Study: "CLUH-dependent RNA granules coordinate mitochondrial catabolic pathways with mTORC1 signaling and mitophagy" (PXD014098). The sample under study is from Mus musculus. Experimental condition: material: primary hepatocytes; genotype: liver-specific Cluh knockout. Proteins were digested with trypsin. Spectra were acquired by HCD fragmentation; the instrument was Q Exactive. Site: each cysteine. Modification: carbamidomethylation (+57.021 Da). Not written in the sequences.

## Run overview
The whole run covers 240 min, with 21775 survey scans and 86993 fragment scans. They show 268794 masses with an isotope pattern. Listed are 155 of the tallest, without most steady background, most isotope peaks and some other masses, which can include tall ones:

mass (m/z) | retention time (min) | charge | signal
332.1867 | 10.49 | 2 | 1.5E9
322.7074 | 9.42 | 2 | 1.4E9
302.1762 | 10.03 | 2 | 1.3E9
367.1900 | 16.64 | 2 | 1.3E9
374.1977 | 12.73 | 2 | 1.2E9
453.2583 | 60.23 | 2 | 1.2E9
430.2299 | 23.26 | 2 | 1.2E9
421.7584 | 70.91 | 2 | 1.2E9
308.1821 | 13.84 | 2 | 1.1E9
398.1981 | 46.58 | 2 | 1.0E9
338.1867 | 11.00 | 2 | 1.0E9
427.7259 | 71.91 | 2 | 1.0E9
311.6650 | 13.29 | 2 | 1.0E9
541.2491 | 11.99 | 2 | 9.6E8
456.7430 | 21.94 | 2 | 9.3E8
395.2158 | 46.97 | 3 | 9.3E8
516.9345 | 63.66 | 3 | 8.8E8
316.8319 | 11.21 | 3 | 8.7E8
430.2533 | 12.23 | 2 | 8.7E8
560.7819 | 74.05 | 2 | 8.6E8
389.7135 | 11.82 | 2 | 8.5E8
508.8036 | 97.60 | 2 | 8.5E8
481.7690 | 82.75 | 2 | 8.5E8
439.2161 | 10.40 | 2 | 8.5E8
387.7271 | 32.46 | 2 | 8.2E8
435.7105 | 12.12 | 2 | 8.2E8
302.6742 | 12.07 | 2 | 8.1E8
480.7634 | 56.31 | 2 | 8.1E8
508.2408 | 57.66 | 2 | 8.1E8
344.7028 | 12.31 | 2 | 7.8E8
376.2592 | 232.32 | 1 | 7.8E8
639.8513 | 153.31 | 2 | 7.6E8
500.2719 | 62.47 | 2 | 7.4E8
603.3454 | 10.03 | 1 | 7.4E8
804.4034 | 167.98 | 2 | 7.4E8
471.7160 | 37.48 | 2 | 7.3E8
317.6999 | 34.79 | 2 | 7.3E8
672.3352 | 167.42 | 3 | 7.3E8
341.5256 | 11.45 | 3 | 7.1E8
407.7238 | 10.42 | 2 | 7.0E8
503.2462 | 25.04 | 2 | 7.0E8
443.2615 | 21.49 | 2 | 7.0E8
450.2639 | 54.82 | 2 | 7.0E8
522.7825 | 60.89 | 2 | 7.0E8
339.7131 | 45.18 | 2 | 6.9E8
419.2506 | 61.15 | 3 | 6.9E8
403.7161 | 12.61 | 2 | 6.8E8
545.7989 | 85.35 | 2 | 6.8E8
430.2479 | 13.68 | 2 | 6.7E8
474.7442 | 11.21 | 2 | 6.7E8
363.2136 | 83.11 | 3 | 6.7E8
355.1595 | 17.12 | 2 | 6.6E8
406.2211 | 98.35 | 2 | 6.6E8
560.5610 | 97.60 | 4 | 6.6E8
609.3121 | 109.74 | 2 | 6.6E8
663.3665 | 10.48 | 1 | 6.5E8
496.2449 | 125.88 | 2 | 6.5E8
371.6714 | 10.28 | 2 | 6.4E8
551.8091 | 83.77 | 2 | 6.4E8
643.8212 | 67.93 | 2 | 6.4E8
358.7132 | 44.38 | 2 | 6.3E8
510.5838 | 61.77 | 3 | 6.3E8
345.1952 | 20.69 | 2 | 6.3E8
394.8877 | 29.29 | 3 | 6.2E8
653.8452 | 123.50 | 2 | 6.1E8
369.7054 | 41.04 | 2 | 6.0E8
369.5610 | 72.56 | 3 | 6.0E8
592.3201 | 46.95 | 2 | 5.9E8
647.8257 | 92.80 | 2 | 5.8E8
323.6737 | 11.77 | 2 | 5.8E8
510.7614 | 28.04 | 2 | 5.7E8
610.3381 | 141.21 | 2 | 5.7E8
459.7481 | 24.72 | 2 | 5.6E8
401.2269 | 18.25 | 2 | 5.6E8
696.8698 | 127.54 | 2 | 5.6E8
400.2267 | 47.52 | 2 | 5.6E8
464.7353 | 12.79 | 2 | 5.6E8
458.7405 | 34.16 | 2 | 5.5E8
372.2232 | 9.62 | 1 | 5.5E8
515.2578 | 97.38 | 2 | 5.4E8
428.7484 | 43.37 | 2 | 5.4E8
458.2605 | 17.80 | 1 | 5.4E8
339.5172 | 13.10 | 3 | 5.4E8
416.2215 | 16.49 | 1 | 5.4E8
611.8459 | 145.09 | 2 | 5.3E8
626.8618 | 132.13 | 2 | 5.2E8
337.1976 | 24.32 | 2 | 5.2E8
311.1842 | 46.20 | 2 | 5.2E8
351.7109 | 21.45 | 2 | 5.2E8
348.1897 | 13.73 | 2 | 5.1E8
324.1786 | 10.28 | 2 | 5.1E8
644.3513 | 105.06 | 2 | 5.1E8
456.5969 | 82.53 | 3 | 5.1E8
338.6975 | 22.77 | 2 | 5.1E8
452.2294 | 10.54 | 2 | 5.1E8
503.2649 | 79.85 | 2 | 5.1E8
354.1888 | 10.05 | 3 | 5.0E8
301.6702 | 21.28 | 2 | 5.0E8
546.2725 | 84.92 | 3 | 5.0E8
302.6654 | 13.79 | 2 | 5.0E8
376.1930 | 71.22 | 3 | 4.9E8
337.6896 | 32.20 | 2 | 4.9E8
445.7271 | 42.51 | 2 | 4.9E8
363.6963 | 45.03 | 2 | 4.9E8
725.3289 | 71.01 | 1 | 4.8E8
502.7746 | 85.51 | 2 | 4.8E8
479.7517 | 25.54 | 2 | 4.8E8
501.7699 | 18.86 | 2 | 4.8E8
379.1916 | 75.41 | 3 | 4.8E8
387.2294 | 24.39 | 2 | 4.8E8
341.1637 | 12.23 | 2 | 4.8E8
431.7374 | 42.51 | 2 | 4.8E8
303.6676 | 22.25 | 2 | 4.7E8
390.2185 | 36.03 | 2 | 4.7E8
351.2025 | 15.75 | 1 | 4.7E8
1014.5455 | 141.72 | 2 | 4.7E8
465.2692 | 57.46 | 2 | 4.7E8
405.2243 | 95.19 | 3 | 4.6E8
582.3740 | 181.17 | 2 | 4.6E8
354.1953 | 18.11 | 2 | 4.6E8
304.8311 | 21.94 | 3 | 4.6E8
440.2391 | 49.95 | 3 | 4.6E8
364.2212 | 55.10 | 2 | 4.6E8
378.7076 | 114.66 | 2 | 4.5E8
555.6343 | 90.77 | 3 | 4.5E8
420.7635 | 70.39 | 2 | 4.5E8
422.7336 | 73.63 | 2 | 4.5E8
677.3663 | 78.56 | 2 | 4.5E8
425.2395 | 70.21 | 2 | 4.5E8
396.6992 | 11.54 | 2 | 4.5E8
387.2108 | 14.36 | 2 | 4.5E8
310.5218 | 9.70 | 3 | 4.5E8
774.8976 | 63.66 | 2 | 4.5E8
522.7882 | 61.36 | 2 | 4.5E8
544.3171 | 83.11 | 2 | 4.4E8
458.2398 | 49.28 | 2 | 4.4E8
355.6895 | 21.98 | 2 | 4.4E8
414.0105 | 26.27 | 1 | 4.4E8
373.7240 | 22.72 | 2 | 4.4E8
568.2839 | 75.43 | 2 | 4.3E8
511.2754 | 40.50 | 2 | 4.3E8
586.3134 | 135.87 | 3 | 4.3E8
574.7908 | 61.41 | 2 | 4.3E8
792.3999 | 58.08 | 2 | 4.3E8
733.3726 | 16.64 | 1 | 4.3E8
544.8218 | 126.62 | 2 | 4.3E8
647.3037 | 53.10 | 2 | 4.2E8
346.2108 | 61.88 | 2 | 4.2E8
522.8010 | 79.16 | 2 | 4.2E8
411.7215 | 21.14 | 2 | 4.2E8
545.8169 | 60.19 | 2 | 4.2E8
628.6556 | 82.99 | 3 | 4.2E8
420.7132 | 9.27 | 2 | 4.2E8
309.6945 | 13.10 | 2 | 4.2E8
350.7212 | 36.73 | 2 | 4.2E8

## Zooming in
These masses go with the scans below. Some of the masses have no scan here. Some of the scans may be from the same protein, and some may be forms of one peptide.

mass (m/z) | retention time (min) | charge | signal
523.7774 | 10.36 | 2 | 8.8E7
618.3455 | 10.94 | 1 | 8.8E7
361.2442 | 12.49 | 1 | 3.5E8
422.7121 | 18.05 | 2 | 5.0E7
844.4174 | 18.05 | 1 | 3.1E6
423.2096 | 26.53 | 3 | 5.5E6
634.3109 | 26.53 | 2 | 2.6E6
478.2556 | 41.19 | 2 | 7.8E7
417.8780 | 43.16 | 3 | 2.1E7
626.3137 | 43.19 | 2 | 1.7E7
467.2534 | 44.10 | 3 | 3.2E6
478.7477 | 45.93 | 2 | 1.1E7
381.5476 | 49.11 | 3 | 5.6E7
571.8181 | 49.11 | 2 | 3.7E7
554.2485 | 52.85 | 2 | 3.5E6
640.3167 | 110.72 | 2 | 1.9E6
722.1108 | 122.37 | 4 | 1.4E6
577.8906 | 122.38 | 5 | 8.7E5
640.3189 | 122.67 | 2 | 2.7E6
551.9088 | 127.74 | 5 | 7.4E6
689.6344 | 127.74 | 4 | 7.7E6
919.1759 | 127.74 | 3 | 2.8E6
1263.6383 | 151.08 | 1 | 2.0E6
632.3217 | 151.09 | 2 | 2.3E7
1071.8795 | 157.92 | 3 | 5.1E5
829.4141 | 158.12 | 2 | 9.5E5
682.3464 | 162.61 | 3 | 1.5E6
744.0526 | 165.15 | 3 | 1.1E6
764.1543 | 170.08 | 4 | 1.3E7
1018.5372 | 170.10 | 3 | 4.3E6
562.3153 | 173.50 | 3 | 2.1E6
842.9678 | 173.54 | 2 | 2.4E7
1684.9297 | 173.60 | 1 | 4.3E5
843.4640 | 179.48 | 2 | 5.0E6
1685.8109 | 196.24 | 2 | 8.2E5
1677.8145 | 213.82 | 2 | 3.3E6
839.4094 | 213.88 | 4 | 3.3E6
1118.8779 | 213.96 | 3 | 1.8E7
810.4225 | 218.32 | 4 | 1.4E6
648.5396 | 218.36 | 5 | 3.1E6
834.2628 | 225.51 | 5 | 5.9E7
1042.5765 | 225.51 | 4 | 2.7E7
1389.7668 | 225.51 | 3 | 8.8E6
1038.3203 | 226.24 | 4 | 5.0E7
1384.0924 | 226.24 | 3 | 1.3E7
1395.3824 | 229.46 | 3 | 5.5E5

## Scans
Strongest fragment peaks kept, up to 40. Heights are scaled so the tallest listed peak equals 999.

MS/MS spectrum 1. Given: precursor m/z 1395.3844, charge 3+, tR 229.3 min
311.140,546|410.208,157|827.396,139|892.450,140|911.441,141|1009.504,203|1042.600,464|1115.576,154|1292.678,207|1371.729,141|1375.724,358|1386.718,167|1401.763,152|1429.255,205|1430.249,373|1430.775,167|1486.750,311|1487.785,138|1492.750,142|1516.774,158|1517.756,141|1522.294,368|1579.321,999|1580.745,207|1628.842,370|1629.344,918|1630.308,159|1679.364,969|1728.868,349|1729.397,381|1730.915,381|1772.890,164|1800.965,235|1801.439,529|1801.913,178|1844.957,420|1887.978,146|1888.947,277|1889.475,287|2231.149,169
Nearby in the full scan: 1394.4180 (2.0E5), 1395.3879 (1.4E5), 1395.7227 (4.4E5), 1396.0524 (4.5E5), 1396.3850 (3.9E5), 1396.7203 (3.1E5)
ID: YFVSSGSVTVNADSSVQLLAEEAVTLDMLDLGAARANLEK
Confidence: probable
Competing matches: none found
Source protein: ATP synthase F(1) complex subunit delta, mitochondrial (Atp5f1d, Q9D3D9)
Annotation: 311.14 b2 | 410.21 b3 | 827.40 b8 | 1009.50 b10-H2O | 1042.60 y10 | 1115.58 y21++ | 1292.68 y24++ | 1401.76 y13 | 1429.26 y27++ | 1516.77 y14 | 1522.29 y29++ | 1579.32 y30++ | 1628.84 y31++ | 1629.34 y31++ 13C | 1679.36 y32++ | 1730.92 y16 | 1887.98 y37++

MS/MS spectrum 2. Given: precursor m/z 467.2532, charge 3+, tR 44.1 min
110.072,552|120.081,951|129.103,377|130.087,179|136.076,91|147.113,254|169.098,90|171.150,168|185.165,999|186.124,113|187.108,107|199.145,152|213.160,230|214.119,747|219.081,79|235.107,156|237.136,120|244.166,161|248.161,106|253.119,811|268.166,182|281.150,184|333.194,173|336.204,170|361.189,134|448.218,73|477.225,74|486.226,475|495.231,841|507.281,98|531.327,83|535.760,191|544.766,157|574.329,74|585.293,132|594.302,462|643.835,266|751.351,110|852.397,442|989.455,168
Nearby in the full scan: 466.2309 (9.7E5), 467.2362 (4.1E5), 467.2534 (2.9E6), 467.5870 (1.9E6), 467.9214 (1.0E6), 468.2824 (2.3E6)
ID: LVVVHTEDGTTTK
Confidence: confident
Competing matches: none found
Source protein: ATP synthase F(1) complex subunit delta, mitochondrial (Atp5f1d, Q9D3D9)
Annotation: 110.07 imm. H | 129.10 y1-H2O | 130.09 y1-NH3 | 147.11 y1 | 171.15 internal VV-CO | 185.17 a2 | 199.15 internal VV | 213.16 b2 | 237.14 internal VH | 248.16 y2 | 336.20 internal VVH | 486.23 y9-H2O++ | 495.23 y9++ | 507.28 y5 | 535.76 y10-H2O++ | 544.77 y10++ | 585.29 y11-H2O++ | 594.30 y11++ | 643.84 y12++ | 751.35 y7 | 852.40 y8 | 989.46 y9

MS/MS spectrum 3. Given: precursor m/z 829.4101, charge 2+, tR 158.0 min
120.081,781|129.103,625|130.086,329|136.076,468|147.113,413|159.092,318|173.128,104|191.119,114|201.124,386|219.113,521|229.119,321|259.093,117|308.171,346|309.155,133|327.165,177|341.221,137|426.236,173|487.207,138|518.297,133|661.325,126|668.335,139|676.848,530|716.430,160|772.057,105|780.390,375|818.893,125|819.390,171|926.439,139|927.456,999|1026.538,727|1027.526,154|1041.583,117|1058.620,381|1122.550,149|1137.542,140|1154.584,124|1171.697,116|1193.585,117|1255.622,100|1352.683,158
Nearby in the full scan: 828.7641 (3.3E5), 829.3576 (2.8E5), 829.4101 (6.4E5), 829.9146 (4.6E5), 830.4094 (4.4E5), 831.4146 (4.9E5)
ID: FASPTQVFFDSANVK
Confidence: probable
Competing matches: none found
Source protein: ATP synthase F(1) complex subunit delta, mitochondrial (Atp5f1d, Q9D3D9)
Annotation: 120.08 imm. F | 129.10 y1-H2O | 130.09 y1-NH3 | 147.11 y1 | 191.12 a2 | 219.11 b2 | 309.16 internal PTQ-H2O | 327.17 internal PTQ | 426.24 internal PTQV | 518.30 y5 | 668.34 y12-NH3++ | 676.85 y12++ | 780.39 y7 | 927.46 y8 | 1154.58 y10 | 1255.62 y11 | 1352.68 y12

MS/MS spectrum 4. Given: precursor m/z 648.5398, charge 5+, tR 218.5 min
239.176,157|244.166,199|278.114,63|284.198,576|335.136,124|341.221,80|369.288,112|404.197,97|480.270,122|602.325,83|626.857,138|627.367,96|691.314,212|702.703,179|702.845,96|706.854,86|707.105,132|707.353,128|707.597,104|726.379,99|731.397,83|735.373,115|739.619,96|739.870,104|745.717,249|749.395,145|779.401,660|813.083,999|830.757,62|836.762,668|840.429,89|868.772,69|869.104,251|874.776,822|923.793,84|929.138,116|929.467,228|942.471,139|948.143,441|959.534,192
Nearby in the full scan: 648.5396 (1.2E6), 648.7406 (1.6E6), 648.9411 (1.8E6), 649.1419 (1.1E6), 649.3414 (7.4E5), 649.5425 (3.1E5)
ID: IGLLGYNATTENVDRVAEALREALQHCPK
Confidence: probable
Competing matches: none found
Source protein: Alanine--glyoxylate aminotransferase (Agxt, O35423)
Annotation: 244.17 y2 | 278.11 internal YN | 284.20 b3 | 335.14 internal GYN | 341.22 internal GLLG | 404.20 y3 | 702.70 y18+++ | 726.38 y12++ | 745.72 y19+++ | 779.40 y20+++ | 813.08 y21+++ | 836.76 y22+++ | 874.78 y23+++ | 929.14 y24+++ | 929.47 y24+++ 13C | 948.14 y25+++

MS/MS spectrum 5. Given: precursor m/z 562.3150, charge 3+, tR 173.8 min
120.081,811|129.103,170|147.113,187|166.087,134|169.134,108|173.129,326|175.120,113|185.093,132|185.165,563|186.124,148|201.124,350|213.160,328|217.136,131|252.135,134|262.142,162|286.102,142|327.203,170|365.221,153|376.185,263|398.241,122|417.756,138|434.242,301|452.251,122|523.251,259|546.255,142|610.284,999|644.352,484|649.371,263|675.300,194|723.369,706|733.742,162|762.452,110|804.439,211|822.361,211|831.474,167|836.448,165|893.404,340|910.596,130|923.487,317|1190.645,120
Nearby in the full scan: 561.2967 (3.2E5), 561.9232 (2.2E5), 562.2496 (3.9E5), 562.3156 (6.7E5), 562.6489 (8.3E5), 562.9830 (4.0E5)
ID: VLNAPPGISLISFNDK
Confidence: confident
Competing matches: none found
Source protein: Alanine--glyoxylate aminotransferase (Agxt, O35423)
Annotation: 120.08 imm. F | 129.10 y1-H2O | 147.11 y1 | 173.13 internal IS-CO | 185.17 a2 | 201.12 internal IS | 213.16 b2 | 252.14 internal PPG | 262.14 y2 | 327.20 b3 | 365.22 internal PPGI | 376.19 y3 | 398.24 b4 | 452.25 internal PPGIS | 523.25 y4 | 610.28 y5 | 644.35 y12++ | 649.37 b7 | 723.37 y6 | 762.45 b8 | 831.47 b9-H2O | 836.45 y7 | 923.49 y8 | 1190.65 y11

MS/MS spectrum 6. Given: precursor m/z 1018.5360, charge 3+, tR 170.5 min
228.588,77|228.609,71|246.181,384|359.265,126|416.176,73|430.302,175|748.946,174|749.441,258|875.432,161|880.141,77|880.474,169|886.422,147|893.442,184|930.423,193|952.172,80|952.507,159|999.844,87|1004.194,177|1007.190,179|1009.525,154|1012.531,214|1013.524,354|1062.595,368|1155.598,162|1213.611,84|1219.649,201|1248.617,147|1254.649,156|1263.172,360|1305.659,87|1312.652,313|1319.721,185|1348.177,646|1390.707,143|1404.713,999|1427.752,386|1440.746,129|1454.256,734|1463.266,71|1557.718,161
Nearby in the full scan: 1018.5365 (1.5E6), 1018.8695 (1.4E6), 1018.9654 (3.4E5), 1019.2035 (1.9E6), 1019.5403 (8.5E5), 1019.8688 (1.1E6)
ID: AQSELSGAADEAARAEIQIRIEANEALVK
Confidence: probable
Competing matches: none found
Source protein: ATP synthase F(1) complex subunit delta, mitochondrial (Atp5f1d, Q9D3D9)
Annotation: 246.18 y2 | 359.27 y3 | 416.18 b4 | 430.30 y4 | 748.95 y13++ | 749.44 y13++ 13C | 930.42 b10 | 952.17 y27+++ | 952.51 y27+++ 13C | 1012.53 parent-H2O+++ | 1062.60 y19++ | 1155.60 b22++ | 1219.65 y23++ | 1254.65 y24-NH3++ | 1263.17 y24++ | 1312.65 b25++ | 1319.72 y25++ | 1348.18 b26++ | 1404.71 b27++ | 1427.75 y27++ | 1454.26 b28++ | 1557.72 b16

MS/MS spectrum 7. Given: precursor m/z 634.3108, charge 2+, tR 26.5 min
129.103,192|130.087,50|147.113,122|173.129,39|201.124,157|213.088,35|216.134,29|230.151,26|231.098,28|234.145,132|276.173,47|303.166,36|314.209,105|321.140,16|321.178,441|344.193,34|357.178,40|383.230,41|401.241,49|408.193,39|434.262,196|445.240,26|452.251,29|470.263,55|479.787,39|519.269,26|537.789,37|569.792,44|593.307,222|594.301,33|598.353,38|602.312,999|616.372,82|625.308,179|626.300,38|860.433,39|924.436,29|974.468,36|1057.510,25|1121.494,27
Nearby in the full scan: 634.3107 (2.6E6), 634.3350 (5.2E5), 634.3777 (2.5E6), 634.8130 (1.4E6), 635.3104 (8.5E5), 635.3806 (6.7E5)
ID: ETICRVTGGM(+15.99)K
Confidence: confident
Competing matches: none found
Source protein: Small ribosomal subunit protein uS11 (Rps14, P62264)
Annotation: 129.10 y1-H2O | 130.09 y1-NH3 | 147.11 y1 | 213.09 b2-H2O | 230.15 y2-CH4SO | 231.10 b2 | 344.19 y4-CH4SO | 408.19 y4 | 445.24 y5-CH4SO | 519.27 y9++ | 537.79 y10-CH4SO++ | 569.79 y10++ | 602.31 parent-CH4SO++ | 625.31 parent-H2O++ | 860.43 b7 | 924.44 y8 | 974.47 b9 | 1057.51 b10-CH4SO

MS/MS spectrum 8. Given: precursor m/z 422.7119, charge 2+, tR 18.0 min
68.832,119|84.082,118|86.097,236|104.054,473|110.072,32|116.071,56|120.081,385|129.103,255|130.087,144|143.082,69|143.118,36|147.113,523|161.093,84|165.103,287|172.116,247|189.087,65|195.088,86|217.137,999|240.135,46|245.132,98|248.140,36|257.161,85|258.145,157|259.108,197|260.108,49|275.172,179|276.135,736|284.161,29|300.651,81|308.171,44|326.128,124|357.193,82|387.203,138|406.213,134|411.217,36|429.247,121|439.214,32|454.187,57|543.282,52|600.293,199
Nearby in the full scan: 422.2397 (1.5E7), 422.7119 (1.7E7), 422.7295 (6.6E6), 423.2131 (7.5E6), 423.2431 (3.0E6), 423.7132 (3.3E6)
ID: MIGHMQK
Confidence: confident
Competing matches: none found
Source protein: Alanine--glyoxylate aminotransferase (Agxt, O35423)
Annotation: 84.08 imm. K-NH3 | 86.10 imm. L/I | 104.05 imm. M | 110.07 imm. H | 129.10 y1-H2O | 130.09 y1-NH3 | 147.11 y1 | 195.09 internal GH | 217.14 a2 | 245.13 b2 | 257.16 y2-H2O | 258.15 y2-NH3 | 260.11 internal MQ | 275.17 y2 | 300.65 y5++ | 308.17 internal IGH | 326.13 internal GHM | 357.19 y6++ | 406.21 y3 | 411.22 a4 | 439.21 b4 | 454.19 internal GHMQ | 600.29 y5

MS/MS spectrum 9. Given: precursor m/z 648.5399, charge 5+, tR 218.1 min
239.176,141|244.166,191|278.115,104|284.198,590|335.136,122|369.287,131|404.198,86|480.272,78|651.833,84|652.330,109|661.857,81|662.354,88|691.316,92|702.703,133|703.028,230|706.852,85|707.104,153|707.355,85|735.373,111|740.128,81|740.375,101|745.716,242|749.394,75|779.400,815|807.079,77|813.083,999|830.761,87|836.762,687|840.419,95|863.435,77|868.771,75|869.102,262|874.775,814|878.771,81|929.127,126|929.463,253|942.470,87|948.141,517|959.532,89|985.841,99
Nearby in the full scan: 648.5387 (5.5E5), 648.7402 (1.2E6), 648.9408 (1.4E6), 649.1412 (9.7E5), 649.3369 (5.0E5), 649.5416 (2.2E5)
The same precursor as scan 4 and at about the same time. Recurring here: that scan's y18+++, y19+++, y20+++, y21+++, y22+++, y23+++, y24+++ and y25+++.
ID: IGLLGYNATTENVDRVAEALREALQHCPK
Confidence: probable
Competing matches: none found
Source protein: Alanine--glyoxylate aminotransferase (Agxt, O35423)
Annotation: 244.17 y2 | 278.12 internal YN | 284.20 b3 | 335.14 internal GYN | 404.20 y3 | 661.86 y11++ | 662.35 y11++ 13C | 702.70 y18+++ | 745.72 y19+++ | 779.40 y20+++ | 813.08 y21+++ | 836.76 y22+++ | 874.78 y23+++ | 929.13 y24+++ | 929.46 y24+++ 13C | 948.14 y25+++ | 985.84 y26+++

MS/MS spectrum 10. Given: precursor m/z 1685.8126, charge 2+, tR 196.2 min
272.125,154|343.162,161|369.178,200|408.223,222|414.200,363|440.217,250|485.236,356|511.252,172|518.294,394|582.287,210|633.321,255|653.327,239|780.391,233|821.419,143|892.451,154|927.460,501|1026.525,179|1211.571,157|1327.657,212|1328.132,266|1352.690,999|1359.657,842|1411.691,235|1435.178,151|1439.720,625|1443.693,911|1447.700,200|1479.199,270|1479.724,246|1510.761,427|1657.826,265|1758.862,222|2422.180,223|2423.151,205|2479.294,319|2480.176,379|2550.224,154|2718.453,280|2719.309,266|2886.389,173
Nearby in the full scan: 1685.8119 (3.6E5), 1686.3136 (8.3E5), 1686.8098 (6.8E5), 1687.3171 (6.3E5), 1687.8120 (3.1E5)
Relative to scan 3, this peptide measures about 1712.80 Da heavier. Recurring here: scan 3's y5, y7, y8 and y12.
ID: AEAAAAPAPAAGP(+15.99)GQMSFTFASPTQVFFDSANVK
Confidence: possible
Competing matches: AEAAAAPAPAAGPGQM(+15.99)SFTFASPTQVFFDSANVK (possible)
Source protein: ATP synthase F(1) complex subunit delta, mitochondrial (Atp5f1d, Q9D3D9)
Annotation, assuming the first: 272.13 b3 | 343.16 b4 | 408.22 internal PAPAA | 414.20 b5 | 485.24 b6 | 518.29 y5 | 582.29 b7 | 633.32 y6 | 653.33 b8 | 780.39 y7 | 821.42 b10 | 892.45 b11 | 927.46 y8 | 1026.53 y9 | 1211.57 y22++ | 1352.69 y12 | 1359.66 y26++ | 1435.18 y28-NH3++ | 1439.72 y13 | 1443.69 y28++ | 1479.20 y29++ | 1510.76 y14 | 1657.83 y15 | 1758.86 y16 | 2550.22 y24 | 2886.39 y28

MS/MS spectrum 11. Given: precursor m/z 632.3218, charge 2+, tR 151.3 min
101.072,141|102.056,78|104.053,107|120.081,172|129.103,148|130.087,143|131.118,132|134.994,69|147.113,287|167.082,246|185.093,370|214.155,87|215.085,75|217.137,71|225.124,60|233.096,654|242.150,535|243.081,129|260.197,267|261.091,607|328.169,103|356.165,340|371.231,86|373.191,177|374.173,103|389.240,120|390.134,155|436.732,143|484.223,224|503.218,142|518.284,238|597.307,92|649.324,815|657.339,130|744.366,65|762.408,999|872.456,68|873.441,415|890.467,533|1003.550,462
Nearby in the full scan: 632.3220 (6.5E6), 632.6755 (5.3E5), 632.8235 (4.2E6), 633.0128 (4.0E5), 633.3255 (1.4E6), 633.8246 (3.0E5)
ID: EMLQIMEEIK
Confidence: confident
Competing matches: none found
Source protein: Alanine--glyoxylate aminotransferase (Agxt, O35423)
Annotation: 101.07 imm. Q | 102.06 a1 | 104.05 imm. M | 129.10 y1-H2O | 130.09 y1-NH3 | 147.11 y1 | 214.16 internal LQ-CO | 233.10 a2 | 242.15 internal LQ | 243.08 b2-H2O | 260.20 y2 | 261.09 b2 | 356.17 b3-H2O | 371.23 y3-H2O | 373.19 y6-NH3++ | 374.17 b3 | 389.24 y3 | 390.13 internal MEE | 436.73 y7-H2O++ | 484.22 b4-H2O | 503.22 internal IMEE | 518.28 y4 | 597.31 b5-H2O | 649.32 y5 | 762.41 y6 | 872.46 y7-H2O | 873.44 y7-NH3 | 890.47 y7 | 1003.55 y8

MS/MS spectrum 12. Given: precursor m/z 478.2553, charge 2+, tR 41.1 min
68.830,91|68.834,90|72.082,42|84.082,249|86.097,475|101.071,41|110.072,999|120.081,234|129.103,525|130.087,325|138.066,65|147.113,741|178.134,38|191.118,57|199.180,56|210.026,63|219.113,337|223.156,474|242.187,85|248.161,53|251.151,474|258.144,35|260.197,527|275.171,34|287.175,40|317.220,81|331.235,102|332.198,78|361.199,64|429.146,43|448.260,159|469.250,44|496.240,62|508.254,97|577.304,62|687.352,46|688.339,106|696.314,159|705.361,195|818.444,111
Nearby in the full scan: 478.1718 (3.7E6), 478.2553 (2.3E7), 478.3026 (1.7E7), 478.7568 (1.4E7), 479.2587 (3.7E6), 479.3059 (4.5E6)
ID: HLQEMGLK
Confidence: confident
Competing matches: none found
Source protein: Alanine--glyoxylate aminotransferase (Agxt, O35423)
Annotation: 84.08 imm. K-NH3 | 86.10 imm. L/I | 101.07 imm. Q | 110.07 imm. H | 129.10 y1-H2O | 130.09 y1-NH3 | 147.11 y1 | 223.16 a2 | 242.19 y2-H2O | 251.15 b2 | 260.20 y2 | 317.22 y3 | 361.20 b3-H2O | 448.26 y4 | 469.25 parent-H2O++ | 508.25 b4 | 577.30 y5 | 687.35 y6-H2O | 688.34 y6-NH3 | 696.31 b6 | 705.36 y6 | 818.44 y7

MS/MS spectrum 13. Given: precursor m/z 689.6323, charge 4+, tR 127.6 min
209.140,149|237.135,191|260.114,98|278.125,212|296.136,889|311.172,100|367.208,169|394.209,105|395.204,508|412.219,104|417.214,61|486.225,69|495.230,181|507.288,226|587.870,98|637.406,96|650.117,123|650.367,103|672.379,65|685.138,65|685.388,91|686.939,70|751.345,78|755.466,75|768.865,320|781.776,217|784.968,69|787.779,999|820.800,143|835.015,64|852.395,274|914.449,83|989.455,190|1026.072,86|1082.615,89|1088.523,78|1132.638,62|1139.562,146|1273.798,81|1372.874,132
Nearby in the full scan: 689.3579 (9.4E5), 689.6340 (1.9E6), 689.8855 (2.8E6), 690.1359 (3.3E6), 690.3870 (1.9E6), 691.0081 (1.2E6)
Against scan 2, the neutral mass is about 1355.76 Da heavier. Recurring here: scan 2's y7, y8, y9 and y9++.
ID: ASHVPTLQVLRPGLVVVHTEDGTTTK
Confidence: probable
Competing matches: none found
Source protein: ATP synthase F(1) complex subunit delta, mitochondrial (Atp5f1d, Q9D3D9)
Annotation: 209.14 internal HV-CO | 237.14 internal HV | 278.13 b3-H2O | 296.14 b3 | 367.21 a4 | 395.20 b4 | 486.23 y9-H2O++ | 495.23 y9++ | 650.12 y24++++ | 650.37 y24++++ 13C | 685.14 parent-H2O++++ | 685.39 parent-H2O++++ 13C | 751.35 y7 | 784.97 b15++ | 787.78 y22+++ | 820.80 y23+++ | 852.40 y8 | 989.46 y9 | 1088.52 y10 | 1132.64 y21++

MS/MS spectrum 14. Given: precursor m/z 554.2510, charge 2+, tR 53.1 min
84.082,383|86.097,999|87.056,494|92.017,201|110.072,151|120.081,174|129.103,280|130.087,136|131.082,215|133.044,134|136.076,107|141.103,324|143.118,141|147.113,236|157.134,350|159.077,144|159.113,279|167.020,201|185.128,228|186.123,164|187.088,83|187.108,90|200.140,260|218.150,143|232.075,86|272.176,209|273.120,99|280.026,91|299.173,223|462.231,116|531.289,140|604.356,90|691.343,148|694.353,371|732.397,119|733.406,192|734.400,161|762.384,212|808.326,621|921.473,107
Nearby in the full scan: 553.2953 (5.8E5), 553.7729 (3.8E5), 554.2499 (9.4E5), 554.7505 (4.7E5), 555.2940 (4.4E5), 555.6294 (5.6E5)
ID: LWGCEGETR
Confidence: possible
Competing matches: none found
Source protein: Alanine--glyoxylate aminotransferase (Agxt, O35423), if the peptide is right
Annotation: 86.10 imm. L/I | 133.04 imm. C(cam) | 272.18 a2 | 462.23 y4 | 808.33 y7

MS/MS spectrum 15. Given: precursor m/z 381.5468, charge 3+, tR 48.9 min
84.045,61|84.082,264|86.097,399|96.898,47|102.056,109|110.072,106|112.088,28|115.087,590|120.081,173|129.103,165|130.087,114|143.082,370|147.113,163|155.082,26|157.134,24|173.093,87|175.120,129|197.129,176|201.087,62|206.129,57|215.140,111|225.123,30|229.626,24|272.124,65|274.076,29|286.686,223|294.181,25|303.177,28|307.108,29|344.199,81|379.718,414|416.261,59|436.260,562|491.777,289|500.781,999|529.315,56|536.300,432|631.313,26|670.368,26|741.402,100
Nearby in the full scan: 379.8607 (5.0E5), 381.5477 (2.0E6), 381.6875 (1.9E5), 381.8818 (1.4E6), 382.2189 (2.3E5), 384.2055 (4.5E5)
ID: AAEIADRIGAR
Confidence: confident
Competing matches: none found
Source protein: Alanine--glyoxylate aminotransferase (Agxt, O35423)
Annotation: 84.05 imm. E-H2O | 86.10 imm. L/I | 102.06 imm. E | 112.09 imm. R-NH3 | 115.09 a2 | 143.08 b2 | 173.09 internal AE-CO | 175.12 y1 | 201.09 internal AE | 272.12 b3 | 286.69 y5++ | 303.18 y3 | 344.20 y6++ | 379.72 y7++ | 416.26 y4 | 436.26 y8++ | 491.78 y9-H2O++ | 500.78 y9++ | 536.30 y10++ | 670.37 y6-NH3 | 741.40 y7-NH3

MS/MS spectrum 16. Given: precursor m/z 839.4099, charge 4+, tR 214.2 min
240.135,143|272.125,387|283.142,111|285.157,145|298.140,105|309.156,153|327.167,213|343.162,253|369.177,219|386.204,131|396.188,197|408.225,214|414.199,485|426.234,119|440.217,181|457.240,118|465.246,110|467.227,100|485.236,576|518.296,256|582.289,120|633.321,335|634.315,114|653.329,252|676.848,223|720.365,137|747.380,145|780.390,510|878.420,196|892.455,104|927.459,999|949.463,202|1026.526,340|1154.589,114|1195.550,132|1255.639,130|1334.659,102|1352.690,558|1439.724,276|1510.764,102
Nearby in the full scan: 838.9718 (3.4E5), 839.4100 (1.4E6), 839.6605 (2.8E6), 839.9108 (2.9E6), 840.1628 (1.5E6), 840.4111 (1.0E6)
Compared with scan 3, the neutral mass is about 1696.80 Da heavier. The peaks in common include scan 3's y5, y7, y8, y10, y11, y12 and y12++.
ID: AEAAAAPAPAAGPGQMSFTFASPTQVFFDSANVK
Confidence: confident
Competing matches: none found
Source protein: ATP synthase F(1) complex subunit delta, mitochondrial (Atp5f1d, Q9D3D9)
Annotation: 240.14 internal AAP | 272.13 b3 | 283.14 internal PGQ | 285.16 internal ANV | 309.16 internal PTQ-H2O | 327.17 internal PTQ | 343.16 b4 | 386.20 a5 | 396.19 b5-H2O | 408.23 internal PAPAA | 414.20 b5 | 426.23 internal PTQV | 457.24 a6 | 465.25 internal PAPAAG | 467.23 b6-H2O | 485.24 b6 | 518.30 y5 | 582.29 b7 | 633.32 y6 | 653.33 b8 | 676.85 y12++ | 720.37 y13++ | 780.39 y7 | 892.46 b11 | 927.46 y8 | 1026.53 y9 | 1154.59 y10 | 1255.64 y11 | 1352.69 y12 | 1439.72 y13 | 1510.76 y14

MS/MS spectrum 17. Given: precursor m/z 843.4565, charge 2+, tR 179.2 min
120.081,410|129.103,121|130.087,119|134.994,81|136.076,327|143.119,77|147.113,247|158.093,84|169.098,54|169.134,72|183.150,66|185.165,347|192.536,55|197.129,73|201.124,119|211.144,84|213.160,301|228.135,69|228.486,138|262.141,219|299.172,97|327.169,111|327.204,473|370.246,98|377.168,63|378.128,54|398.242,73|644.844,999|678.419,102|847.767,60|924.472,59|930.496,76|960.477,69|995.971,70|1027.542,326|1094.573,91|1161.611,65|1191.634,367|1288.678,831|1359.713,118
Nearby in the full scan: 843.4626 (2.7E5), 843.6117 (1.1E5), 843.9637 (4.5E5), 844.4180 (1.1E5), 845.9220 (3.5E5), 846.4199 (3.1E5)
Relative to scan 5, the neutral mass is about 0.98 Da heavier. Recurring here: that scan's b2, b3, b4, y1 and y2. Shifted by that mass, divided by the ion's charge: that scan's y3 to 377.17, y8 to 924.47, y11 to 1191.63, y12++ to 644.84.
ID: VLNAPPGISLISFN(+0.98)DK
Confidence: confident
Competing matches: none found
Source protein: Alanine--glyoxylate aminotransferase (Agxt, O35423)
Annotation: 120.08 imm. F | 129.10 y1-H2O | 130.09 y1-NH3 | 147.11 y1 | 169.10 internal AP | 185.17 a2 | 201.12 internal IS | 213.16 b2 | 228.14 internal LN | 262.14 y2 | 299.17 internal LNA | 327.20 b3 | 370.25 a4 | 377.17 y3 | 378.13 internal FN(+0.98)D | 398.24 b4 | 644.84 y12++ | 924.47 y8 | 1094.57 y10 | 1191.63 y11 | 1288.68 y12 | 1359.71 y13

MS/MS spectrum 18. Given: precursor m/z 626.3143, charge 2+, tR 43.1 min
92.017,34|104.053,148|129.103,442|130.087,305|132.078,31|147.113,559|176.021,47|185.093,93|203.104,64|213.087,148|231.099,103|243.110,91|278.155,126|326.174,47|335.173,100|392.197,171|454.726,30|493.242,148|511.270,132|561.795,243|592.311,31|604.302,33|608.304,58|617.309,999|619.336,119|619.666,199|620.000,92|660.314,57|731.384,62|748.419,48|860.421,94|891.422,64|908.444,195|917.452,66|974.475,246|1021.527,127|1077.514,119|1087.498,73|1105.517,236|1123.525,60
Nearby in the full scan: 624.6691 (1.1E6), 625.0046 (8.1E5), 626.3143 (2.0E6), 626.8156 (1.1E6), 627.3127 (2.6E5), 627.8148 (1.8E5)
Compared with scan 7, this peptide measures about 15.99 Da lighter. Shared peaks include scan 7's b2, b7, b9 and y1. Moved by the same mass, divided by the ion's charge: scan 7's y4 to 392.20, y8 to 908.44, y9++ to 511.27, y10++ to 561.80.
ID: ETICRVTGGMK
Confidence: confident
Competing matches: none found
Source protein: Small ribosomal subunit protein uS11 (Rps14, P62264)
Annotation: 104.05 imm. M | 129.10 y1-H2O | 130.09 y1-NH3 | 147.11 y1 | 203.10 a2 | 213.09 b2-H2O | 231.10 b2 | 278.16 y2 | 326.17 b3-H2O | 335.17 y3 | 392.20 y4 | 454.73 y8++ | 493.24 y5 | 511.27 y9++ | 561.80 y10++ | 592.31 y6 | 617.31 parent-H2O++ | 660.31 b5 | 731.38 y7-NH3 | 748.42 y7 | 860.42 b7 | 891.42 y8-NH3 | 908.44 y8 | 917.45 b8 | 974.48 b9 | 1021.53 y9 | 1077.51 a10 | 1087.50 b10-H2O | 1105.52 b10

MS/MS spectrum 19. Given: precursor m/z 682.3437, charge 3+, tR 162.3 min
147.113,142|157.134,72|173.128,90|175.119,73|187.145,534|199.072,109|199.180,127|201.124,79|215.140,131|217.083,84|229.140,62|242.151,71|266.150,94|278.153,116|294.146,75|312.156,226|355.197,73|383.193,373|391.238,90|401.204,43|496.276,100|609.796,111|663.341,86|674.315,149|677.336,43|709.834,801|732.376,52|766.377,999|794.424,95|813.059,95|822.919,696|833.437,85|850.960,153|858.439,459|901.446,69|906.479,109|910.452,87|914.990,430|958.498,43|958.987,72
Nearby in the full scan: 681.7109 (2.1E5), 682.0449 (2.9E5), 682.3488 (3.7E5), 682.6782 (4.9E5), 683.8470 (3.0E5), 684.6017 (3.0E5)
ID: ESLALIAEQGLENCWRR
Confidence: confident
Competing matches: none found
Source protein: Alanine--glyoxylate aminotransferase (Agxt, O35423)
Annotation: 173.13 internal SL-CO | 175.12 y1 | 199.07 b2-H2O | 201.12 internal SL | 217.08 b2 | 312.16 b3-H2O | 383.19 b4-H2O | 401.20 b4 | 496.28 b5-H2O | 609.80 y9++ | 674.32 y10++ | 677.34 y4 | 709.83 y11++ | 766.38 y12++ | 822.92 y13++ | 858.44 y14++ | 906.48 y15-NH3++ | 914.99 y15++ | 958.50 y16++

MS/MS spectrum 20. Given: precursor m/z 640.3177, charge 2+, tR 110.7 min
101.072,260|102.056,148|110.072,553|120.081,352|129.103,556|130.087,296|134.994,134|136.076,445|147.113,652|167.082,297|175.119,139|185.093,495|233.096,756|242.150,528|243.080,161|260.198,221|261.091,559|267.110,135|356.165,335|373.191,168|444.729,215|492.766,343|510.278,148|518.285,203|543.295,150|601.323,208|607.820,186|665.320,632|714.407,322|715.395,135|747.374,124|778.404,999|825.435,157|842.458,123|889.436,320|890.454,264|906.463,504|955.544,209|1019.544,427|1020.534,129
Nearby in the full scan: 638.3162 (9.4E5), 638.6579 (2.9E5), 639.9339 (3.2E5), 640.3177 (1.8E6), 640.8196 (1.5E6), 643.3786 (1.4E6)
Against scan 11, this peptide measures about 15.99 Da heavier. Recurring here: scan 11's b2, y1, y2 and y4. Moved by the same mass: scan 11's y5 to 665.32, y6 to 778.40, y7 to 906.46, y8 to 1019.54.
ID: EMLQIM(+15.99)EEIK
Confidence: confident
Competing matches: none found
Source protein: Alanine--glyoxylate aminotransferase (Agxt, O35423)
Annotation: 101.07 imm. Q | 102.06 a1 | 129.10 y1-H2O | 130.09 y1-NH3 | 147.11 y1 | 233.10 a2 | 242.15 internal LQ | 243.08 b2-H2O | 260.20 y2 | 261.09 b2 | 356.17 b3-H2O | 373.19 internal MLQ | 444.73 y7-H2O++ | 510.28 y8++ | 518.29 y4 | 601.32 y5-CH4SO | 665.32 y5 | 714.41 y6-CH4SO | 778.40 y6 | 889.44 y7-NH3 | 906.46 y7 | 955.54 y8-CH4SO | 1019.54 y8

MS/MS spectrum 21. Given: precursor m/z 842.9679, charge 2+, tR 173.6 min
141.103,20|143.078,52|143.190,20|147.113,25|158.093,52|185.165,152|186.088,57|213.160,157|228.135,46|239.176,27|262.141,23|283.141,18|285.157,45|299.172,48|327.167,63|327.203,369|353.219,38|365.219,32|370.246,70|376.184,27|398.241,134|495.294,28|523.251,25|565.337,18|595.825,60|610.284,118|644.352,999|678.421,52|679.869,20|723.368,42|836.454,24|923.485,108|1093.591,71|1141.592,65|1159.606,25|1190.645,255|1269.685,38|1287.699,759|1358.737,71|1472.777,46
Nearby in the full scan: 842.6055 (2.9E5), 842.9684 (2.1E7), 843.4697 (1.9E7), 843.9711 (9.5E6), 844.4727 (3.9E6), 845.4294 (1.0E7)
Same neutral mass as scan 5, in a different charge state and at about the same time. Shared peaks include scan 5's y3, y4, y5, y6, y7, y8, y11 and y12++.
ID: VLNAPPGISLISFNDK
Confidence: confident
Competing matches: none found
Source protein: Alanine--glyoxylate aminotransferase (Agxt, O35423)
Annotation: 147.11 y1 | 158.09 internal NA-CO | 185.17 a2 | 186.09 internal NA | 213.16 b2 | 228.14 internal LN | 262.14 y2 | 283.14 internal NAP | 299.17 internal LNA | 327.20 b3 | 365.22 internal PPGI | 370.25 a4 | 376.18 y3 | 398.24 b4 | 495.29 b5 | 523.25 y4 | 565.34 internal PPGISL | 595.83 y11++ | 610.28 y5 | 644.35 y12++ | 679.87 y13++ | 723.37 y6 | 836.45 y7 | 923.49 y8 | 1093.59 y10 | 1190.65 y11 | 1269.69 y12-H2O | 1287.70 y12 | 1358.74 y13 | 1472.78 y14

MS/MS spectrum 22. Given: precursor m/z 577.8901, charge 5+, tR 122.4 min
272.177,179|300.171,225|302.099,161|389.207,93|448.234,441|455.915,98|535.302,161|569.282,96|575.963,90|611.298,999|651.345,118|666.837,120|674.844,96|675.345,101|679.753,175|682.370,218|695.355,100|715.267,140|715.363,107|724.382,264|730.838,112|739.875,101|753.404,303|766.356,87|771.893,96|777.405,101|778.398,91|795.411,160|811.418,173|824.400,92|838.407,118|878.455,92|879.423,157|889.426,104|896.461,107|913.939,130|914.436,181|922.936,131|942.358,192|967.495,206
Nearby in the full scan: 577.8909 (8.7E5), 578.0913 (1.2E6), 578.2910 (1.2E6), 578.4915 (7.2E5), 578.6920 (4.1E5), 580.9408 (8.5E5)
ID: LWGCEGETRVIHHTTPVTSLYCLR
Confidence: probable
Competing matches: none found
Source protein: Alanine--glyoxylate aminotransferase (Agxt, O35423)
Annotation: 272.18 a2 | 300.17 b2 | 448.23 y3 | 611.30 y4 | 715.36 y12-H2O++ | 724.38 y5 | 811.42 y6 | 889.43 b15++

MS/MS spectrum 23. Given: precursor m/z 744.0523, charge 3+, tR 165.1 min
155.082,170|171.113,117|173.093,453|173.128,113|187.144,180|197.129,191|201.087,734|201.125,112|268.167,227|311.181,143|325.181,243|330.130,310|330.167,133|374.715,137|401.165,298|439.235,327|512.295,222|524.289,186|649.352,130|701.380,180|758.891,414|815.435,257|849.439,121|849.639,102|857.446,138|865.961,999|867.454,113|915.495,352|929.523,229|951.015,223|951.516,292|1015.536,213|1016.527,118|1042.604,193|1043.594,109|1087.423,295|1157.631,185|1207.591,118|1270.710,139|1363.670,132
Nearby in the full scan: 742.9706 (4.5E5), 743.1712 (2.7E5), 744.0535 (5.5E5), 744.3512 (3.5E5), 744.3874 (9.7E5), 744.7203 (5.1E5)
ID: AEEAVTLDMLDLGAARANLEK
Confidence: confident
Competing matches: none found
Source protein: ATP synthase F(1) complex subunit delta, mitochondrial (Atp5f1d, Q9D3D9)
Annotation: 171.11 internal AV | 173.09 a2 | 173.13 internal VT-CO | 201.09 b2 | 201.13 internal VT | 330.13 b3 | 330.17 internal TLD | 401.17 b4 | 701.38 y13++ | 758.89 y14++ | 815.44 y15++ | 857.45 y16-NH3++ | 865.96 y16++ | 915.50 y17++ | 929.52 y9 | 951.02 y18++ | 951.52 y18++ 13C | 1015.54 y19++ | 1042.60 y10 | 1157.63 y11 | 1270.71 y12

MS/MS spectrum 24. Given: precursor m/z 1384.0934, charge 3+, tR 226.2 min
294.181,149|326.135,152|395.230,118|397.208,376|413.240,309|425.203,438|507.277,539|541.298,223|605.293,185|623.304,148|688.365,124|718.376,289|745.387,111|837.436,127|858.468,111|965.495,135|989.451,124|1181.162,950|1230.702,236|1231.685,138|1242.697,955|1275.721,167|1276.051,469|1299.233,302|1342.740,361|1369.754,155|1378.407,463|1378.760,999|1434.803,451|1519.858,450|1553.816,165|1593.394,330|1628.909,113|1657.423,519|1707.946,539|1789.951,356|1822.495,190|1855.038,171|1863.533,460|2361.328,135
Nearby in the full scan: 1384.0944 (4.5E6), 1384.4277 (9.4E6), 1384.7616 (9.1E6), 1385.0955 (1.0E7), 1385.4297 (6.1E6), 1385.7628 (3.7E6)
ID: (-17.03)-QVDVPTLTGAFGILASHVPTLQVLRPGLVVVHTEDGTTTK
Confidence: probable
Competing matches: none found
Source protein: ATP synthase F(1) complex subunit delta, mitochondrial (Atp5f1d, Q9D3D9)
Annotation: 326.14 b3 | 397.21 a4 | 413.24 internal PTLT | 425.20 b4 | 507.28 y5 | 541.30 internal PTLTGA | 605.29 b6-H2O | 623.30 b6 | 718.38 b7-H2O | 837.44 b8 | 965.50 b10 | 989.45 y9 | 1181.16 y22++ | 1230.70 y23++ | 1275.72 y37+++ | 1276.05 y37+++ 13C | 1299.23 b25++ | 1342.74 y25++ | 1369.75 y26-NH3++ | 1378.41 parent-NH3+++ | 1434.80 y27++ | 1519.86 y29++ | 1553.82 b16 | 1593.39 y30++ | 1628.91 y31++ | 1657.42 y32++ | 1707.95 y33++ | 1789.95 b18 | 1822.50 b35++ | 1855.04 y36-NH3++ | 1863.53 y36++ | 2361.33 y22

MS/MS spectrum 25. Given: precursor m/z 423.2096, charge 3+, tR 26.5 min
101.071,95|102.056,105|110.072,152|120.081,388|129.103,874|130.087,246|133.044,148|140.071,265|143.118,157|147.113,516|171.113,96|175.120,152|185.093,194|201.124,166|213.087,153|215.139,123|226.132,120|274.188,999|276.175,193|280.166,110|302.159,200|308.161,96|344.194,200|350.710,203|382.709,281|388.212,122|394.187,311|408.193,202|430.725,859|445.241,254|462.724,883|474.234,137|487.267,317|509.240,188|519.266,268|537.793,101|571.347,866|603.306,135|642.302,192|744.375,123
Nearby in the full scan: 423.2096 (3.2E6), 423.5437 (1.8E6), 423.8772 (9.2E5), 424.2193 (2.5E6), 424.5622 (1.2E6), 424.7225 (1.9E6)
Same neutral mass as scan 7, in a different charge state and at about the same time. Recurring here: scan 7's y1, y4 and y9++.
ID: ETICRVTGGM(+15.99)K
Confidence: confident
Competing matches: none found
Source protein: Small ribosomal subunit protein uS11 (Rps14, P62264)
Annotation: 102.06 a1 | 129.10 y1-H2O | 130.09 y1-NH3 | 133.04 imm. C(cam) | 147.11 y1 | 213.09 b2-H2O | 344.19 y4-CH4SO | 350.71 y7-CH4SO++ | 382.71 y7++ | 408.19 y4 | 430.73 y8-CH4SO++ | 445.24 y5-CH4SO | 462.72 y8++ | 487.27 y9-CH4SO++ | 509.24 y5 | 519.27 y9++ | 642.30 b5-H2O

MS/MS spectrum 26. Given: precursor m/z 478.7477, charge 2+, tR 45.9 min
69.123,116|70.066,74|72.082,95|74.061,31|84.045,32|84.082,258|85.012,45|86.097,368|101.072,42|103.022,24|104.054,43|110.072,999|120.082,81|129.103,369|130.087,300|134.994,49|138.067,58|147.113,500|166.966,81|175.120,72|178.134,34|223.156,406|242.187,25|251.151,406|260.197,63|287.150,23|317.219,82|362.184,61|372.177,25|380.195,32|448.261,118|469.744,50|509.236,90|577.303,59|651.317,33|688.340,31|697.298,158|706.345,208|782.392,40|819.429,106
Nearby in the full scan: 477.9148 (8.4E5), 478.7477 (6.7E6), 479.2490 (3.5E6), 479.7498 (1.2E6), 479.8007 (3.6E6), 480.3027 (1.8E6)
Relative to scan 12, the neutral mass is about 0.98 Da heavier. The peaks in common include scan 12's b2, y1, y2, y3, y4 and y5. Moved by the same mass: that scan's b4 to 509.24, b6 to 697.30, y6 to 706.35, y7 to 819.43.
ID: HLQ(+0.98)EMGLK
Confidence: confident
Competing matches: none found
Source protein: Alanine--glyoxylate aminotransferase (Agxt, O35423)
Annotation: 84.05 imm. E-H2O | 84.08 imm. K-NH3 | 86.10 imm. L/I | 104.05 imm. M | 110.07 imm. H | 129.10 y1-H2O | 130.09 y1-NH3 | 147.11 y1 | 223.16 a2 | 242.19 y2-H2O | 251.15 b2 | 260.20 y2 | 317.22 y3 | 362.18 b3-H2O | 372.18 internal LQ(+0.98)E | 380.20 b3 | 448.26 y4 | 469.74 parent-H2O++ | 509.24 b4 | 577.30 y5 | 688.34 y6-H2O | 697.30 b6 | 706.35 y6 | 819.43 y7

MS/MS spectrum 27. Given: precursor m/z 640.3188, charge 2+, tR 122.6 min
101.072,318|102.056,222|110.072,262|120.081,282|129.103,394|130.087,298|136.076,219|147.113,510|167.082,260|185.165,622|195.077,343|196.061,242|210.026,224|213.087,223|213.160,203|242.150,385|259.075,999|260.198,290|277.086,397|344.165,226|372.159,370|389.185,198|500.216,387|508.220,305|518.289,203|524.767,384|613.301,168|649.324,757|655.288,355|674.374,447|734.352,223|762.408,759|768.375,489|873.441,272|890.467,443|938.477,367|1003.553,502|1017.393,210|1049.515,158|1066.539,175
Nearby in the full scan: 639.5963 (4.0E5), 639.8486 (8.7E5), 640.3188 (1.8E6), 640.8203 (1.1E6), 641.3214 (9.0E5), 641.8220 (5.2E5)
Same precursor as scan 20, but 12 min later. A modification may sit on another residue here, which would move the fragments between the two sites. The peaks in common include that scan's y1, y2 and y4.
ID: EM(+15.99)LQIMEEIK
Confidence: confident
Competing matches: none found
Source protein: Alanine--glyoxylate aminotransferase (Agxt, O35423)
Annotation: 101.07 imm. Q | 102.06 a1 | 129.10 y1-H2O | 130.09 y1-NH3 | 147.11 y1 | 213.09 b2-CH4SO | 242.15 internal LQ | 259.08 b2-H2O | 260.20 y2 | 277.09 b2 | 372.16 b3-H2O | 389.19 internal M(+15.99)LQ | 500.22 b4-H2O | 518.29 y4 | 613.30 b5-H2O | 649.32 y5 | 762.41 y6 | 873.44 y7-NH3 | 890.47 y7 | 1003.55 y8
Looks chimeric with: LVQGILFSCGGK (2+, m/z 639.85): 213.16 b2 | 508.22 y5 | 655.29 y6 | 768.38 y7 | 938.48 y9 | 1066.54 y10

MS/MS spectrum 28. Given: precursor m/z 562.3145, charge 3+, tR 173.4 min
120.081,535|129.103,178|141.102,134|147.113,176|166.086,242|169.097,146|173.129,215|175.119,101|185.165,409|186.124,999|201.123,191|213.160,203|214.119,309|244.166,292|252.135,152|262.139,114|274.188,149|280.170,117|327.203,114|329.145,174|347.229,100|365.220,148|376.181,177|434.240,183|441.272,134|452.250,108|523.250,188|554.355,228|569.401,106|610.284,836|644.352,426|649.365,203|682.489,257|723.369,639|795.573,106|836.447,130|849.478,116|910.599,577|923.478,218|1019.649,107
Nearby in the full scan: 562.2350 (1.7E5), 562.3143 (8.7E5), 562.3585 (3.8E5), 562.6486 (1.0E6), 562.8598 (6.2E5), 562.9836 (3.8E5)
The same neutral mass as scan 21, in a different charge state and at about the same time. Shared peaks include that scan's y2, y3, y4, y5, y6, y7, y8 and y12++.
ID: VLNAPPGISLISFNDK
Confidence: confident
Competing matches: none found
Source protein: Alanine--glyoxylate aminotransferase (Agxt, O35423)
Annotation: 120.08 imm. F | 129.10 y1-H2O | 141.10 internal AP-CO | 147.11 y1 | 169.10 internal AP | 173.13 internal IS-CO | 185.17 a2 | 201.12 internal IS | 213.16 b2 | 252.14 internal PPG | 262.14 y2 | 327.20 b3 | 365.22 internal PPGI | 376.18 y3 | 452.25 internal PPGIS | 523.25 y4 | 610.28 y5 | 644.35 y12++ | 649.37 b7 | 723.37 y6 | 836.45 y7 | 849.48 b9 | 923.48 y8

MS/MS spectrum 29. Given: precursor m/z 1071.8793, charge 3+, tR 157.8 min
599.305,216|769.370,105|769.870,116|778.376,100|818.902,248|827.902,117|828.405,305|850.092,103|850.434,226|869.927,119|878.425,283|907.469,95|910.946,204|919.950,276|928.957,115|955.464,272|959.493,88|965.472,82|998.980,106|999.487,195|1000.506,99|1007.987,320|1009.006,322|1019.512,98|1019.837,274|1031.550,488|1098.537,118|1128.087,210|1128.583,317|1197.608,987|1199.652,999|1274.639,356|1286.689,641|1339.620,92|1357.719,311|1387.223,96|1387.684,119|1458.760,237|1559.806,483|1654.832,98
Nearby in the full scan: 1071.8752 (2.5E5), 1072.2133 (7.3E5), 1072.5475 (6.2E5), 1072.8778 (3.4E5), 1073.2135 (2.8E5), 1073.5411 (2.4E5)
ID: unidentified

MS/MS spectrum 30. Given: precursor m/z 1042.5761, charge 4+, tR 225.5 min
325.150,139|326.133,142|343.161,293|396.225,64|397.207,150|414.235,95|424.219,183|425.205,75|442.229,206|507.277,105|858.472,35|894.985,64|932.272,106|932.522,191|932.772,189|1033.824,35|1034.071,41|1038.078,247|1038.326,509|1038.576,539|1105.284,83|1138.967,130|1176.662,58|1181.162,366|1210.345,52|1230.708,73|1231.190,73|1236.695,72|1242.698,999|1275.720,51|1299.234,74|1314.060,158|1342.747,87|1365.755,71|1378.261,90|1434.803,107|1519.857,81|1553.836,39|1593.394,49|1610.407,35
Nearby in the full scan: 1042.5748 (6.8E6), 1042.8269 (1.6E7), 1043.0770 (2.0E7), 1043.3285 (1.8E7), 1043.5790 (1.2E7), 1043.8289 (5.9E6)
Against scan 24, the neutral mass is about 17.02 Da heavier. Shared peaks include scan 24's y5, y22++, y23++, y25++, y27++, y29++, y30++ and y37+++. Moved by the same mass: scan 24's b3 to 343.16, b4 to 442.23.
ID: QVDVPTLTGAFGILASHVPTLQVLRPGLVVVHTEDGTTTK
Confidence: probable
Competing matches: none found
Source protein: ATP synthase F(1) complex subunit delta, mitochondrial (Atp5f1d, Q9D3D9)
Annotation: 325.15 b3-H2O | 326.13 b3-NH3 | 343.16 b3 | 414.24 a4 | 424.22 b4-H2O | 425.21 b4-NH3 | 442.23 b4 | 507.28 y5 | 894.99 b18-H2O++ | 1038.08 parent-H2O++++ | 1038.33 parent-NH3++++ | 1038.58 parent-NH3++++ 13C | 1105.28 y32+++ | 1138.97 y33+++ | 1176.66 y34+++ | 1181.16 y22++ | 1210.35 y35+++ | 1230.71 y23++ | 1242.70 y36+++ | 1275.72 y37+++ | 1299.23 y24++ | 1314.06 y38+++ | 1342.75 y25++ | 1378.26 y26++ | 1434.80 y27++ | 1519.86 y29++ | 1553.84 y15 | 1593.39 y30++

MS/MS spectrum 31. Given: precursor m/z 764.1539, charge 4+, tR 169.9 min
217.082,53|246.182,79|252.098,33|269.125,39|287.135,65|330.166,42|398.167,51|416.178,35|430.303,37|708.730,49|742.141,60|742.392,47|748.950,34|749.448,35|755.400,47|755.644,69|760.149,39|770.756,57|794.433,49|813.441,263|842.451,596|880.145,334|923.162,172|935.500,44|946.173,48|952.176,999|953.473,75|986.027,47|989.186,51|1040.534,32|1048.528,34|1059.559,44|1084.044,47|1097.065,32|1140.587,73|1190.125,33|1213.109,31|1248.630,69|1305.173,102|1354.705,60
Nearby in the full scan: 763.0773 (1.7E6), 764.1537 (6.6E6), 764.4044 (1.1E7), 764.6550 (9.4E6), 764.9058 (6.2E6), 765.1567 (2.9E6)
The same neutral mass as scan 6, in a different charge state. Recurring here: that scan's b4, y2, y4, y13++ and y27+++.
ID: AQSELSGAADEAARAEIQIRIEANEALVK
Confidence: probable
Competing matches: none found
Source protein: ATP synthase F(1) complex subunit delta, mitochondrial (Atp5f1d, Q9D3D9)
Annotation: 217.08 internal SE | 246.18 y2 | 269.13 b3-H2O | 287.14 b3 | 330.17 internal SEL | 398.17 b4-H2O | 416.18 b4 | 430.30 y4 | 708.73 y19+++ | 748.95 y13++ | 749.45 y13++ 13C | 770.76 y21+++ | 794.43 y22+++ | 813.44 y23+++ | 842.45 y24+++ | 880.15 y25+++ | 923.16 y26+++ | 952.18 y27+++

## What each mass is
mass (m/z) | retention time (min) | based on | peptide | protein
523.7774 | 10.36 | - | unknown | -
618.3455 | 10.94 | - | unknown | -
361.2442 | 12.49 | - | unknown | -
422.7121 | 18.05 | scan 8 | MIGHMQK | Agxt
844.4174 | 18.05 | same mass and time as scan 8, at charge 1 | MIGHMQK | Agxt
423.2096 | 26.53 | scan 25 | ETICRVTGGM(+15.99)K | Rps14
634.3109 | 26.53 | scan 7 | ETICRVTGGM(+15.99)K | Rps14
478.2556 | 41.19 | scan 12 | HLQEMGLK | Agxt
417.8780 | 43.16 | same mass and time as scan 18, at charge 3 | ETICRVTGGMK | Rps14
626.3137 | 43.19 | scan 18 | ETICRVTGGMK | Rps14
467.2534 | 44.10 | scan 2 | LVVVHTEDGTTTK | Atp5f1d
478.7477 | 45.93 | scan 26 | HLQ(+0.98)EMGLK | Agxt
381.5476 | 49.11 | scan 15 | AAEIADRIGAR | Agxt
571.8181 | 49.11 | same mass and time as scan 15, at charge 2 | AAEIADRIGAR | Agxt
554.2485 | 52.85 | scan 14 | LWGCEGETR (only a guess) | Agxt, if the peptide is right
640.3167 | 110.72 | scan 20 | EMLQIM(+15.99)EEIK | Agxt
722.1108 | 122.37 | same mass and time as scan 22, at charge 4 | LWGCEGETRVIHHTTPVTSLYCLR | Agxt
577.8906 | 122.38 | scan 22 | LWGCEGETRVIHHTTPVTSLYCLR | Agxt
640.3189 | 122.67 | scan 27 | EM(+15.99)LQIMEEIK | Agxt
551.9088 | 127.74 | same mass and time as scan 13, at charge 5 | ASHVPTLQVLRPGLVVVHTEDGTTTK | Atp5f1d
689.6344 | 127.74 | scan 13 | ASHVPTLQVLRPGLVVVHTEDGTTTK | Atp5f1d
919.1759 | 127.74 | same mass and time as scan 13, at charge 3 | ASHVPTLQVLRPGLVVVHTEDGTTTK | Atp5f1d
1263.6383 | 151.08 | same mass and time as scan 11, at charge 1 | EMLQIMEEIK | Agxt
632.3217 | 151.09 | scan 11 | EMLQIMEEIK | Agxt
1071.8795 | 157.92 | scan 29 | unknown | -
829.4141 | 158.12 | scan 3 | FASPTQVFFDSANVK | Atp5f1d
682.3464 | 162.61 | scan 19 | ESLALIAEQGLENCWRR | Agxt
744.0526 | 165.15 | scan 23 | AEEAVTLDMLDLGAARANLEK | Atp5f1d
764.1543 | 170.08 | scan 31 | AQSELSGAADEAARAEIQIRIEANEALVK | Atp5f1d
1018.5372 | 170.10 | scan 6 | AQSELSGAADEAARAEIQIRIEANEALVK | Atp5f1d
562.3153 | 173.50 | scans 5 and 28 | VLNAPPGISLISFNDK | Agxt
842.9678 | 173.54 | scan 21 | VLNAPPGISLISFNDK | Agxt
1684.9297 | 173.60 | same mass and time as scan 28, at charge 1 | VLNAPPGISLISFNDK | Agxt
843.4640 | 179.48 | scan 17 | VLNAPPGISLISFN(+0.98)DK | Agxt
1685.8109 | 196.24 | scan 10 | AEAAAAPAPAAGP(+15.99)GQMSFTFASPTQVFFDSANVK (site uncertain) | Atp5f1d
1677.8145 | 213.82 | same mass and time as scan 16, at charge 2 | AEAAAAPAPAAGPGQMSFTFASPTQVFFDSANVK | Atp5f1d
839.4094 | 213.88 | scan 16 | AEAAAAPAPAAGPGQMSFTFASPTQVFFDSANVK | Atp5f1d
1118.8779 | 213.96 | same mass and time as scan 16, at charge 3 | AEAAAAPAPAAGPGQMSFTFASPTQVFFDSANVK | Atp5f1d
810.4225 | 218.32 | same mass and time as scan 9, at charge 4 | IGLLGYNATTENVDRVAEALREALQHCPK | Agxt
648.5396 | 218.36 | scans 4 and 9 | IGLLGYNATTENVDRVAEALREALQHCPK | Agxt
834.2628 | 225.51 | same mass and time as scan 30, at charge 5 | QVDVPTLTGAFGILASHVPTLQVLRPGLVVVHTEDGTTTK | Atp5f1d
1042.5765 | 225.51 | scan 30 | QVDVPTLTGAFGILASHVPTLQVLRPGLVVVHTEDGTTTK | Atp5f1d
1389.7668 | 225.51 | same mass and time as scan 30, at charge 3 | QVDVPTLTGAFGILASHVPTLQVLRPGLVVVHTEDGTTTK | Atp5f1d
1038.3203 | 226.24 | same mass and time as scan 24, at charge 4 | (-17.03)-QVDVPTLTGAFGILASHVPTLQVLRPGLVVVHTEDGTTTK | Atp5f1d
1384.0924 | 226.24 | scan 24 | (-17.03)-QVDVPTLTGAFGILASHVPTLQVLRPGLVVVHTEDGTTTK | Atp5f1d
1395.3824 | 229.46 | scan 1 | YFVSSGSVTVNADSSVQLLAEEAVTLDMLDLGAARANLEK | Atp5f1d

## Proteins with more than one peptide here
- Scans 1, 2, 3, 6, 10, 13, 16, 23, 24, 30 and 31: 8 peptides of ATP synthase F(1) complex subunit delta, mitochondrial (Atp5f1d, Q9D3D9). These scans cover residues 23-165 of its 168 residues.
- Scans 4, 5, 8, 9, 11, 12, 15, 17, 19, 20, 21, 22, 26, 27 and 28: 8 peptides of Alanine--glyoxylate aminotransferase (Agxt, O35423). These scans cover residues 67-83, 134-144, 232-247, 272-312, 323-330 and 383-411 of its 414 residues. Scan 14 may belong here too.